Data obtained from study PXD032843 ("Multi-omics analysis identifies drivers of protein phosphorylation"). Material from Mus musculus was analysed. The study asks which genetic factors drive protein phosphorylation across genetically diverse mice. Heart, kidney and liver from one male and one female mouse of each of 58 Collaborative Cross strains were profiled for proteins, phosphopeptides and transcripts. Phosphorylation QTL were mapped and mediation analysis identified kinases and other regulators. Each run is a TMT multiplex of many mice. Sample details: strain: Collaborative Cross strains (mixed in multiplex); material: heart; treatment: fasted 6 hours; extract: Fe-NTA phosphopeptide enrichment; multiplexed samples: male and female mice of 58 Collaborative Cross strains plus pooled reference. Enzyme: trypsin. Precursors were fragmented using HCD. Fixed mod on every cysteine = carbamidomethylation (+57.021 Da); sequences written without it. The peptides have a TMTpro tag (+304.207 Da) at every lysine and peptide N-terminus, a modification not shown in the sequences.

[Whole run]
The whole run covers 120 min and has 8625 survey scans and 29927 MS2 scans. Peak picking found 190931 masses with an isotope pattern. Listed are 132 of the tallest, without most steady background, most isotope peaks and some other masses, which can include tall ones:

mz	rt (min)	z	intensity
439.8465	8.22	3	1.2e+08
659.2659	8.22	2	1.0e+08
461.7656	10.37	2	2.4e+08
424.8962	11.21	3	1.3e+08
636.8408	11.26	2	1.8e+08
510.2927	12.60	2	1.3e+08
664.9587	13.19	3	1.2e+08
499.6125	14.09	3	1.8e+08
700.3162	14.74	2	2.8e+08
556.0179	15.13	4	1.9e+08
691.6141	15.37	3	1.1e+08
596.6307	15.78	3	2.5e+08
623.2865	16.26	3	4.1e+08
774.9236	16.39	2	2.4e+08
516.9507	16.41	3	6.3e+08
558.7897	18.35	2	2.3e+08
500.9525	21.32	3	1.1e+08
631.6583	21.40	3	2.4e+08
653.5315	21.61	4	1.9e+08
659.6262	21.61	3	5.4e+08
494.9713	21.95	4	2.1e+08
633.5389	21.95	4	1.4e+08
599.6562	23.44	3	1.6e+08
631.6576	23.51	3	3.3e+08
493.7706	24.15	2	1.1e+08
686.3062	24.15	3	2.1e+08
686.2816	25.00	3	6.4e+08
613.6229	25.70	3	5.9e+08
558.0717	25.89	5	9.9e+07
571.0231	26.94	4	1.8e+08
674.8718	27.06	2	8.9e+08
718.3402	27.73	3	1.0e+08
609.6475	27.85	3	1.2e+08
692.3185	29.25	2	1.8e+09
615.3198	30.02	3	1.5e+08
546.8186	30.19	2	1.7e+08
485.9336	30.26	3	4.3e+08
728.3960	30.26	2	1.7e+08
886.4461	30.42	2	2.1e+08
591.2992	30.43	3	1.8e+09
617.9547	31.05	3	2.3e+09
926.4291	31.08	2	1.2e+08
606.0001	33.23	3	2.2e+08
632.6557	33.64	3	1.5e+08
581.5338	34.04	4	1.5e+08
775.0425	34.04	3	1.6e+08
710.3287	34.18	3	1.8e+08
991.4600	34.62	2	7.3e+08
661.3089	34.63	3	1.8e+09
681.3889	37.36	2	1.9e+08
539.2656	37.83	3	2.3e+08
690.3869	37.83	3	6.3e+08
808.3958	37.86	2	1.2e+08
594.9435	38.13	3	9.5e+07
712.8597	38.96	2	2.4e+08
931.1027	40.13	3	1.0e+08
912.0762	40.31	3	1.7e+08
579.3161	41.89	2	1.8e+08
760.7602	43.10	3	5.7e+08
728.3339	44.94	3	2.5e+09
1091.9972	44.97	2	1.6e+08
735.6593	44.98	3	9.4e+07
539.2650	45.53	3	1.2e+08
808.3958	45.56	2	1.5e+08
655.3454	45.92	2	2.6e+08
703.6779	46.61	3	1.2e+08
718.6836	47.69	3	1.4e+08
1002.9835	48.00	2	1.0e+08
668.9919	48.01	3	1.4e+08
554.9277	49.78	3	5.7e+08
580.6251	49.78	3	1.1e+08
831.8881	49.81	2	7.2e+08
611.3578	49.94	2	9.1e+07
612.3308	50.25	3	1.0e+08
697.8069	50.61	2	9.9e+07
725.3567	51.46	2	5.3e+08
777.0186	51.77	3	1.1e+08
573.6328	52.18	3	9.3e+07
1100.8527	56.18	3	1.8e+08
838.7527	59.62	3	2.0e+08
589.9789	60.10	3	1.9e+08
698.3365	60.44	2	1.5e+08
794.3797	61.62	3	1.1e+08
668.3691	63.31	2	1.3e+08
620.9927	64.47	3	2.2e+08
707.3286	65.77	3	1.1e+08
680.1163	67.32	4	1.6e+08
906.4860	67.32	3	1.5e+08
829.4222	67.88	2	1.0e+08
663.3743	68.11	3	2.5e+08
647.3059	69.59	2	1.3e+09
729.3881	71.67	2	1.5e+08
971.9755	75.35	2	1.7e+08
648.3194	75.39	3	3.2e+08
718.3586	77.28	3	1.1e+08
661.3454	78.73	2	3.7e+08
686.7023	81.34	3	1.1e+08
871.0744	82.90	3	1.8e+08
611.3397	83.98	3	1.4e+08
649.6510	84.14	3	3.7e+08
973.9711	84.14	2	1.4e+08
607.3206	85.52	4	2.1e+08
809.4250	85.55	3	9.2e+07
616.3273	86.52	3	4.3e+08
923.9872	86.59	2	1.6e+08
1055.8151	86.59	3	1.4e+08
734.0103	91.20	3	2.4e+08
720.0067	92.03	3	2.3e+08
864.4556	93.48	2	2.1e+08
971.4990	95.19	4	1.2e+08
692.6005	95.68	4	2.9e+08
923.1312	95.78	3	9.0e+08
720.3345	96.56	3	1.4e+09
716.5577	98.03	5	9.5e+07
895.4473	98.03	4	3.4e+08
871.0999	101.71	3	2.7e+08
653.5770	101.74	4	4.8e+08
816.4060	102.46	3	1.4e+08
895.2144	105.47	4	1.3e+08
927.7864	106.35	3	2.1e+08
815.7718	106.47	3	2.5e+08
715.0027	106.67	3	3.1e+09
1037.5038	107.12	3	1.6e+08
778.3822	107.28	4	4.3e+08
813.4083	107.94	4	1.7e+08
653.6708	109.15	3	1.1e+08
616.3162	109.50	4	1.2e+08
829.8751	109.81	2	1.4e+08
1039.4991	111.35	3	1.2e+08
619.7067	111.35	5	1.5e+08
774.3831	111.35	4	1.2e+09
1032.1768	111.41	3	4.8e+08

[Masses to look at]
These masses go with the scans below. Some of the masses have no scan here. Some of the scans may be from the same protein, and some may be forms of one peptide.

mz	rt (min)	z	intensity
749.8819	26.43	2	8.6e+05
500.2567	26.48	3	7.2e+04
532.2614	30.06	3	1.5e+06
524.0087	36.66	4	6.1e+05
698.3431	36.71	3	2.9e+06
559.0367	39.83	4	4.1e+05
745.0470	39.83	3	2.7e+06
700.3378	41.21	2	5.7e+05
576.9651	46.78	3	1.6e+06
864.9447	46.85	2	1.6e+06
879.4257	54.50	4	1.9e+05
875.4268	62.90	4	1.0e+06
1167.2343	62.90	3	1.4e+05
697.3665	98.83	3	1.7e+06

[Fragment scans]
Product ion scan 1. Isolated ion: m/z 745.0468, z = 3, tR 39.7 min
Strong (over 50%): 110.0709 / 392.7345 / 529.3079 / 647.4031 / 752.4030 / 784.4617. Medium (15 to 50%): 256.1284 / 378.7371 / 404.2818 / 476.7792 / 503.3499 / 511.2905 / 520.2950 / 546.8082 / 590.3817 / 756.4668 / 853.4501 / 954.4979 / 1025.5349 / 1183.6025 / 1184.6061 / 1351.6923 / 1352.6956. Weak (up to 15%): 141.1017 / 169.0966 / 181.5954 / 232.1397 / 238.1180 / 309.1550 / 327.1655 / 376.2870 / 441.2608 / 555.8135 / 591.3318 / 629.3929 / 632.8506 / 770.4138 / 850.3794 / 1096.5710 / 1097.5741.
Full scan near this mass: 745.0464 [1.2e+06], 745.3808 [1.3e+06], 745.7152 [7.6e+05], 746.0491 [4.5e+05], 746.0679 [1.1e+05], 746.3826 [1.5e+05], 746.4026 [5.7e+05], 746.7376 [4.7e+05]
Proposed sequence: VVSGHPASAATTPGS[Phospho]PSLGR
Assignment confidence: probable
From: Tensin-1 (Tns1, E9Q0S6)
Annotated peaks: 232.1397: y2 | 529.3079: y5 | 850.3794: y8 | 404.2818: b1 | 503.3499: b2 | 590.3817: b3 | 647.4031: b4 | 784.4617: b5 | 392.7345: b5²⁺ | 441.2608: b6²⁺ | 476.7792: b7²⁺ | 520.2950: b8²⁺ | 555.8135: b9²⁺ | 591.3318: b10²⁺ | 752.4030: y8-H3PO4 | 853.4501: y9-H3PO4 | 954.4979: y10-H3PO4 | 1025.5349: y11-H3PO4 | 1096.5710: y12-H3PO4 | 1183.6025: y13-H3PO4 | 1351.6923: y15-H3PO4 | 629.3929: b4-H2O | 546.8082: b9-H2O²⁺ | 632.8506: b11-H2O²⁺ | 376.2870: a1 | 756.4668: a5 | 141.1017: internal PA-CO | 169.0966: internal PA | 238.1180: internal PAS-H2O | 256.1284: internal PAS | 327.1655: internal PASA | 110.0709: H immonium | 1097.5741: y12-H3PO4+i | 1184.6061: y13-H3PO4+i | 1352.6956: y15-H3PO4+i

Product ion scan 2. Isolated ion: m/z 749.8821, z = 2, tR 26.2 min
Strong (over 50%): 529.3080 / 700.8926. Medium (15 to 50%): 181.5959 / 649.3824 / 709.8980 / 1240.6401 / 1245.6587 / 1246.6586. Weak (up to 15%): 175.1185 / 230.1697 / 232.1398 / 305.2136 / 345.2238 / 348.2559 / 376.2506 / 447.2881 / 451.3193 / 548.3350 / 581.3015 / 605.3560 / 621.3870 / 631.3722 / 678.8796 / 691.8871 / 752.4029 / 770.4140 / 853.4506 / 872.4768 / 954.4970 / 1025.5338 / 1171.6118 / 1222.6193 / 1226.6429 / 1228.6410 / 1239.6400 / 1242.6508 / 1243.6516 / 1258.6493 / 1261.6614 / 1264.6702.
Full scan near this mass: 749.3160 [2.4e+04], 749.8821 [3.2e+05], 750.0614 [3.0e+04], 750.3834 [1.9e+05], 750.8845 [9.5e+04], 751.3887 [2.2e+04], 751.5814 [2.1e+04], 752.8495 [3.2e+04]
Proposed sequence: AATTPGS[Phospho]PSLGR
Assignment confidence: secure
From: Tensin-1 (Tns1, E9Q0S6)
Annotated peaks: 175.1185: y1 | 232.1398: y2 | 345.2238: y3 | 529.3080: y5 | 376.2506: b1 | 447.2881: b2 | 548.3350: b3 | 649.3824: b4 | 752.4029: y8-H3PO4 | 853.4506: y9-H3PO4 | 954.4970: y10-H3PO4 | 1025.5338: y11-H3PO4 | 631.3722: b4-H2O | 872.4768: b7-H3PO4 | 348.2559: a1 | 621.3870: a4 | 700.8926: precursor-H3PO4²⁺ | 305.2136: whole tag

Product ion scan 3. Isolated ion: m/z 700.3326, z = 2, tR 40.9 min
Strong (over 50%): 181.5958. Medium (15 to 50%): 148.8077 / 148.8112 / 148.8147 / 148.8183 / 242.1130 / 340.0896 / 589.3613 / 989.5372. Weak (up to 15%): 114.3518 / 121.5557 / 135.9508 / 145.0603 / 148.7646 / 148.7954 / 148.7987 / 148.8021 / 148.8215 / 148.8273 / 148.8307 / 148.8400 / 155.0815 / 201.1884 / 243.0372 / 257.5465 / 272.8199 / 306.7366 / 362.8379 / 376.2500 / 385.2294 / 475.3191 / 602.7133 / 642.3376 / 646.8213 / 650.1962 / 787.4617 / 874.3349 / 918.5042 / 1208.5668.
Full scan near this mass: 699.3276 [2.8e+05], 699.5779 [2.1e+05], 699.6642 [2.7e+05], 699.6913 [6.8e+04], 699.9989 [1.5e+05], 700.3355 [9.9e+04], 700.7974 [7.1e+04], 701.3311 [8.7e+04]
Proposed sequence: AVNPTMAAPGS[Phospho]
Assignment confidence: secure
From: Tensin-1 (Tns1, E9Q0S6)
Annotated peaks: 243.0372: y2 | 340.0896: y3 | 376.2500: b1 | 475.3191: b2 | 589.3613: b3 | 787.4617: b5 | 918.5042: b6 | 989.5372: b7 | 145.0603: y2-H3PO4 | 242.1130: y3-H3PO4

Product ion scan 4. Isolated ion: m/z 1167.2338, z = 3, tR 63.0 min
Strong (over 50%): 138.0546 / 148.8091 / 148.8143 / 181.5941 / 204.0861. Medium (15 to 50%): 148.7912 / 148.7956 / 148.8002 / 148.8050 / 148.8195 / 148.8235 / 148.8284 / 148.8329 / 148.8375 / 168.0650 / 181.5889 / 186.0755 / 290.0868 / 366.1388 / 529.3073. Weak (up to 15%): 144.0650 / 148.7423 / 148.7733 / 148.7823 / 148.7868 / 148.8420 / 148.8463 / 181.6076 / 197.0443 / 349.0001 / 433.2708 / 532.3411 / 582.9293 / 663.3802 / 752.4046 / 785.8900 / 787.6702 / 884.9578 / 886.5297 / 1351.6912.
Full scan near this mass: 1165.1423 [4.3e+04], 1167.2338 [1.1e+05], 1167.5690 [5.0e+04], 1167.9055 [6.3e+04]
Proposed sequence: QVMGPSGPGFHGNVVSGHPASAATTPGS[Phospho]PSLGR selected as M+1
Assignment confidence: favoured
From: Tensin-1 (Tns1, E9Q0S6), if the peptide is right
Annotated peaks: 529.3073: y5 | 433.2708: b1 | 532.3411: b2 | 663.3802: b3 | 785.8900: b13²⁺ | 884.9578: b15²⁺ | 752.4046: y8-H3PO4 | 1351.6912: y15-H3PO4

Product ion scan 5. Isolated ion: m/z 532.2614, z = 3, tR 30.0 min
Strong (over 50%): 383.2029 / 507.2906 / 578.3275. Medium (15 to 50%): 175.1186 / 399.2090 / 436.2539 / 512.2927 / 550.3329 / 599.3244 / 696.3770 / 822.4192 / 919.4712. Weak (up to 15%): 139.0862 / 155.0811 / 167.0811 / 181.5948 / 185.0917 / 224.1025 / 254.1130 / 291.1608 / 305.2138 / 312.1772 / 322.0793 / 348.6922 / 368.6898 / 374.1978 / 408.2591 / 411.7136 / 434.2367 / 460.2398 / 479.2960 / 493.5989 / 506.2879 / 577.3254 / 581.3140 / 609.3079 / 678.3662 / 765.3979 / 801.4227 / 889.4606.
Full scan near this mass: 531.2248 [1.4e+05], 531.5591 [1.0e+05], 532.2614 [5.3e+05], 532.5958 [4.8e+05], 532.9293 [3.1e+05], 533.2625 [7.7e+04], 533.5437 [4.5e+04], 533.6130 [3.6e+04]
Proposed sequence: MAAPGS[Phospho]PSLSHR
Assignment confidence: secure
From: Tensin-1 (Tns1, E9Q0S6)
Annotated peaks: 175.1186: y1 | 312.1772: y2 | 399.2090: y3 | 512.2927: y4 | 599.3244: y5 | 696.3770: y6 | 348.6922: y6²⁺ | 436.2539: b1 | 507.2906: b2 | 578.3275: b3 | 581.3140: y5-H2O | 291.1608: y5-H2O²⁺ | 678.3662: y6-H2O | 765.3979: y7-H3PO4 | 383.2029: y7-H3PO4²⁺ | 822.4192: y8-H3PO4 | 411.7136: y8-H3PO4²⁺ | 919.4712: y9-H3PO4 | 460.2398: y9-H3PO4²⁺ | 801.4227: b6-H3PO4 | 408.2591: a1 | 479.2960: a2 | 550.3329: a3 | 155.0811: internal PG | 167.0811: internal PS-H2O | 185.0917: internal PS | 322.0793: internal PGS[Phospho] | 305.2138: whole tag

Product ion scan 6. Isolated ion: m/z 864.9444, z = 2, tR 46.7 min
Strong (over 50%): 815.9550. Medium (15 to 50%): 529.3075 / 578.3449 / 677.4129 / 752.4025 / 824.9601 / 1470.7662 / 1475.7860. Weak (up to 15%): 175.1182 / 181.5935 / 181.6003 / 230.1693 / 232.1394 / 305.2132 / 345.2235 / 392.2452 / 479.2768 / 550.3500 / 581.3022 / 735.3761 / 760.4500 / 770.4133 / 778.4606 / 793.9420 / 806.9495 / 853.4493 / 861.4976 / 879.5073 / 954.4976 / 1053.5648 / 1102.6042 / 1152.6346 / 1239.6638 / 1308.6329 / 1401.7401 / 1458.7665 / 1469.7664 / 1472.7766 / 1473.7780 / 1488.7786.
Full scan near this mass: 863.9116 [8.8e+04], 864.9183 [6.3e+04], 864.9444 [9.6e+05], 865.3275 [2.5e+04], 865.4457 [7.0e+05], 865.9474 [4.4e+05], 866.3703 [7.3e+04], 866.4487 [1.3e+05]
Proposed sequence: SSVVTTPGS[Phospho]PSLGR
Assignment confidence: secure
From: Tensin-1 (Tns1, E9Q0S6)
Annotated peaks: 175.1182: y1 | 232.1394: y2 | 345.2235: y3 | 529.3075: y5 | 392.2452: b1 | 479.2768: b2 | 578.3449: b3 | 677.4129: b4 | 778.4606: b5 | 879.5073: b6 | 752.4025: y8-H3PO4 | 853.4493: y9-H3PO4 | 954.4976: y10-H3PO4 | 1053.5648: y11-H3PO4 | 1152.6346: y12-H3PO4 | 1239.6638: y13-H3PO4 | 760.4500: b5-H2O | 861.4976: b6-H2O | 1102.6042: b9-H3PO4 | 550.3500: a3 | 815.9550: precursor-H3PO4²⁺ | 305.2132: whole tag

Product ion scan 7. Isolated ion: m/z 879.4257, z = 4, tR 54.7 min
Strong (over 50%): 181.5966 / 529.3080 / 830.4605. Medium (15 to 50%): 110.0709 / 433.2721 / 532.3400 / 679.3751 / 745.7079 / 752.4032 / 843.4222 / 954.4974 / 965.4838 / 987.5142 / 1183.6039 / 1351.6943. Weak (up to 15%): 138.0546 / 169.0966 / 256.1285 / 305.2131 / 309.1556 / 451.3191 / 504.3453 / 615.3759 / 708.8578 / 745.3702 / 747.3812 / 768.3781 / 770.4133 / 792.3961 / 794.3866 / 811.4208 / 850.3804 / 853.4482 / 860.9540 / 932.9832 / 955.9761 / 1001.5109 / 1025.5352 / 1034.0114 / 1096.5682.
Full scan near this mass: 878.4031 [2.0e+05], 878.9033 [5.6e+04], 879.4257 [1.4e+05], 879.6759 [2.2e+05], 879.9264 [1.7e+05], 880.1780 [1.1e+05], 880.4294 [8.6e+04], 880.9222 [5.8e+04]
Proposed sequence: QVM[Oxidation]GPSGPGFHGNVVSGHPASAATTPGS[Phospho]PSLGR
Assignment confidence: probable
From: Tensin-1 (Tns1, E9Q0S6)
Annotated peaks: 529.3080: y5 | 850.3804: y8 | 433.2721: b1 | 532.3400: b2 | 679.3751: b3 | 843.4222: b14²⁺ | 745.3702: b20³⁺ | 752.4032: y8-H3PO4 | 853.4482: y9-H3PO4 | 954.4974: y10-H3PO4 | 1025.5352: y11-H3PO4 | 1096.5682: y12-H3PO4 | 1183.6039: y13-H3PO4 | 1351.6943: y15-H3PO4 | 1001.5109: y22-H3PO4²⁺ | 615.3759: b3-CH4SO | 955.9761: b17-H2O²⁺ | 504.3453: a2 | 169.0966: internal PA | 256.1285: internal PAS | 110.0709: H immonium | 305.2131: whole tag | 745.7079: b20³⁺+i

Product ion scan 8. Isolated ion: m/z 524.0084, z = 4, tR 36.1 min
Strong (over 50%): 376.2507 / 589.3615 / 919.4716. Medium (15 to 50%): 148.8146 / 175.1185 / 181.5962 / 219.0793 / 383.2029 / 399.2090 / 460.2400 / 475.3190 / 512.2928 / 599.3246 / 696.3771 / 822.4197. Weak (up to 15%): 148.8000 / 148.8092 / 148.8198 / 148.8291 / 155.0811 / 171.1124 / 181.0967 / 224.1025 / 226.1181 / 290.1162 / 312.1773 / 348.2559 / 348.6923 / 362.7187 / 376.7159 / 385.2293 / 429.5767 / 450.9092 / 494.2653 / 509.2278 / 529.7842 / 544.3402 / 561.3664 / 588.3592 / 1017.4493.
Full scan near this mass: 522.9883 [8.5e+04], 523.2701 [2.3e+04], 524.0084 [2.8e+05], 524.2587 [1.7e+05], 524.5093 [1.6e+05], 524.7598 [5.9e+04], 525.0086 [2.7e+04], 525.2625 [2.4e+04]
Compared with scan 5, the neutral mass is about 498.24 Da heavier. Recurring here: that scan's y1, y2, y3, y4, y5, y6 and y6²⁺.
Proposed sequence: AVNPTM[Oxidation]AAPGS[Phospho]PSLSHR
Assignment confidence: secure
From: Tensin-1 (Tns1, E9Q0S6)
Annotated peaks: 175.1185: y1 | 312.1773: y2 | 399.2090: y3 | 512.2928: y4 | 599.3246: y5 | 696.3771: y6 | 348.6923: y6²⁺ | 1017.4493: y9 | 509.2278: y9²⁺ | 376.2507: b1 | 475.3190: b2 | 589.3615: b3 | 383.2029: y7-H3PO4²⁺ | 822.4197: y8-H3PO4 | 919.4716: y9-H3PO4 | 460.2400: y9-H3PO4²⁺ | 348.2559: a1 | 561.3664: a3 | 155.0811: internal PG | 219.0793: internal M[Oxidation]A | 226.1181: internal APG | 290.1162: internal M[Oxidation]AA

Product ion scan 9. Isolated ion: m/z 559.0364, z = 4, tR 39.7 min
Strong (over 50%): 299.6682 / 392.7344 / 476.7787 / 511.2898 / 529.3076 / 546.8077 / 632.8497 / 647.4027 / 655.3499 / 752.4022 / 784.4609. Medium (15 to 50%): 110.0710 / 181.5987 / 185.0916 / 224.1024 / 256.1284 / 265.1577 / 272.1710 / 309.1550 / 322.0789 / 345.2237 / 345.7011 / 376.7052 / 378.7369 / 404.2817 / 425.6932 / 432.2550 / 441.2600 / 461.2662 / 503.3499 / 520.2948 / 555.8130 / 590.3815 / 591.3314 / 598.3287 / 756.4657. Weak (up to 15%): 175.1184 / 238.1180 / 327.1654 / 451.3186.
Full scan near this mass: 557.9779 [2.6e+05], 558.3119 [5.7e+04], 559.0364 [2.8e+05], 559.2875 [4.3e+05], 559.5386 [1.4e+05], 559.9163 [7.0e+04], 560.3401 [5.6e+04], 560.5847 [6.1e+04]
The same neutral mass as scan 1, at another charge and at about the same time. The peaks in common include that scan's b5, b5²⁺, b6²⁺, b7²⁺, b8²⁺, b9²⁺, b10²⁺ and y5.
Proposed sequence: VVSGHPASAATTPGS[Phospho]PSLGR
Assignment confidence: secure
From: Tensin-1 (Tns1, E9Q0S6)
Annotated peaks: 175.1184: y1 | 345.2237: y3 | 432.2550: y4 | 529.3076: y5 | 265.1577: y5²⁺ | 425.6932: y8²⁺ | 404.2817: b1 | 503.3499: b2 | 590.3815: b3 | 647.4027: b4 | 784.4609: b5 | 392.7344: b5²⁺ | 441.2600: b6²⁺ | 476.7787: b7²⁺ | 520.2948: b8²⁺ | 555.8130: b9²⁺ | 591.3314: b10²⁺ | 598.3287: y6-H3PO4 | 299.6682: y6-H3PO4²⁺ | 655.3499: y7-H3PO4 | 752.4022: y8-H3PO4 | 376.7052: y8-H3PO4²⁺ | 546.8077: b9-H2O²⁺ | 632.8497: b11-H2O²⁺ | 756.4657: a5 | 185.0916: internal PS | 238.1180: internal PAS-H2O | 256.1284: internal PAS | 322.0789: internal PGS[Phospho] | 327.1654: internal PASA | 110.0710: H immonium

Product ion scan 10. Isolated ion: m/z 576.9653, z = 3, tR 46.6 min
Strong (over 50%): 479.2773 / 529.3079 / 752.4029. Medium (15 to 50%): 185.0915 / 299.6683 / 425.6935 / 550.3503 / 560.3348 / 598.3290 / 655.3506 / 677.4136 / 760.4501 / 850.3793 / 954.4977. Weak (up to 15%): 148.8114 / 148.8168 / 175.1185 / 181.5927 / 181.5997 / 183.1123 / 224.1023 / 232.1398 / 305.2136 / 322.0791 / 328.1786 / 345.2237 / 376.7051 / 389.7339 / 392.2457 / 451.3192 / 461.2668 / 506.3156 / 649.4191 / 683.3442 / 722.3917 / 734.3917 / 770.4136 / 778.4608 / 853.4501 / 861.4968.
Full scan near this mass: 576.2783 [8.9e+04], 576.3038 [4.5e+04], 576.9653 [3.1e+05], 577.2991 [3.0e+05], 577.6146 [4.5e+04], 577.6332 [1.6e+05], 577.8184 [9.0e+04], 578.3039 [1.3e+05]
The same neutral mass as scan 6, at another charge and at about the same time. Shared peaks include that scan's b1, b2, b4, b5, y1, y2, y3 and y5.
Proposed sequence: SSVVTTPGS[Phospho]PSLGR
Assignment confidence: secure
From: Tensin-1 (Tns1, E9Q0S6)
Annotated peaks: 175.1185: y1 | 232.1398: y2 | 345.2237: y3 | 529.3079: y5 | 850.3793: y8 | 425.6935: y8²⁺ | 392.2457: b1 | 479.2773: b2 | 677.4136: b4 | 778.4608: b5 | 598.3290: y6-H3PO4 | 299.6683: y6-H3PO4²⁺ | 655.3506: y7-H3PO4 | 328.1786: y7-H3PO4²⁺ | 752.4029: y8-H3PO4 | 376.7051: y8-H3PO4²⁺ | 853.4501: y9-H3PO4 | 954.4977: y10-H3PO4 | 461.2668: b2-H2O | 560.3348: b3-H2O | 760.4501: b5-H2O | 861.4968: b6-H2O | 550.3503: a3 | 649.4191: a4 | 185.0915: internal PS | 322.0791: internal PGS[Phospho] | 305.2136: whole tag

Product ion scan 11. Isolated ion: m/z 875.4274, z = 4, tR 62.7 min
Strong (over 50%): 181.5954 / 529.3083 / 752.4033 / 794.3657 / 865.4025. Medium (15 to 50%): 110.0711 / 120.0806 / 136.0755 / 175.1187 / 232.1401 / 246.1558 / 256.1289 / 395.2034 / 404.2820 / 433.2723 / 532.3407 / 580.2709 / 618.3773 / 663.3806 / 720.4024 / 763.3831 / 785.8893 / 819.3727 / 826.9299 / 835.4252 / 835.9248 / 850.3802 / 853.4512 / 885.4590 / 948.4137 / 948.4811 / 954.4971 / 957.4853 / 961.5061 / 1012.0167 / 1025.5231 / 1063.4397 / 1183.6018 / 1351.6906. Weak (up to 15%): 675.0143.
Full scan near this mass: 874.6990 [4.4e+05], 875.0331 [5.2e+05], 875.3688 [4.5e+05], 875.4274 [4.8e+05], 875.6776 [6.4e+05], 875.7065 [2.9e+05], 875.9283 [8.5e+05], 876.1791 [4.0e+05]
Against scan 7, this peptide measures about 15.99 Da lighter. Shared peaks include that scan's b1, b2, y5 and y8. Shifted by that mass, divided by the ion's charge: that scan's b3 to 663.3806, b14²⁺ to 835.4252.
Proposed sequence: QVMGPSGPGFHGNVVSGHPASAATTPGS[Phospho]PSLGR
Assignment confidence: probable
From: Tensin-1 (Tns1, E9Q0S6)
Annotated peaks: 175.1187: y1 | 232.1401: y2 | 529.3083: y5 | 850.3802: y8 | 433.2723: b1 | 532.3407: b2 | 663.3806: b3 | 720.4024: b4 | 961.5061: b7 | 785.8893: b13²⁺ | 835.4252: b14²⁺ | 1025.5231: b18²⁺ | 752.4033: y8-H3PO4 | 853.4512: y9-H3PO4 | 954.4971: y10-H3PO4 | 1183.6018: y13-H3PO4 | 1351.6906: y15-H3PO4 | 256.1289: internal PAS | 110.0711: H immonium | 120.0806: F immonium | 835.9248: b14²⁺+i

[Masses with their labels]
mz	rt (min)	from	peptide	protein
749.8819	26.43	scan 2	AATTPGS[Phospho]PSLGR	Tns1
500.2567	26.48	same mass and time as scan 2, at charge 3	AATTPGS[Phospho]PSLGR	Tns1
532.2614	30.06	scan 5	MAAPGS[Phospho]PSLSHR	Tns1
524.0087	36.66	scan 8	AVNPTM[Oxidation]AAPGS[Phospho]PSLSHR	Tns1
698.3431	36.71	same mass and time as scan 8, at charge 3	AVNPTM[Oxidation]AAPGS[Phospho]PSLSHR	Tns1
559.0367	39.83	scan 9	VVSGHPASAATTPGS[Phospho]PSLGR	Tns1
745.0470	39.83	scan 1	VVSGHPASAATTPGS[Phospho]PSLGR	Tns1
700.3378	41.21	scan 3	AVNPTMAAPGS[Phospho]	Tns1
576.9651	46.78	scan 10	SSVVTTPGS[Phospho]PSLGR	Tns1
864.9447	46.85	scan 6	SSVVTTPGS[Phospho]PSLGR	Tns1
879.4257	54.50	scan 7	QVM[Oxidation]GPSGPGFHGNVVSGHPASAATTPGS[Phospho]PSLGR	Tns1
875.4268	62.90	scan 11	QVMGPSGPGFHGNVVSGHPASAATTPGS[Phospho]PSLGR	Tns1
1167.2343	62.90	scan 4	QVMGPSGPGFHGNVVSGHPASAATTPGS[Phospho]PSLGR selected as M+1 (uncertain)	Tns1, if the peptide is right
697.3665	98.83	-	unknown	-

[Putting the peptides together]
- Scans 1, 2, 3, 5, 6, 7, 8, 9, 10 and 11: 7 peptides of Tensin-1 (Tns1, E9Q0S6). These scans cover residues 1353-1402 and 1415-1428 of its 1888 residues. Scan 4 may belong here too.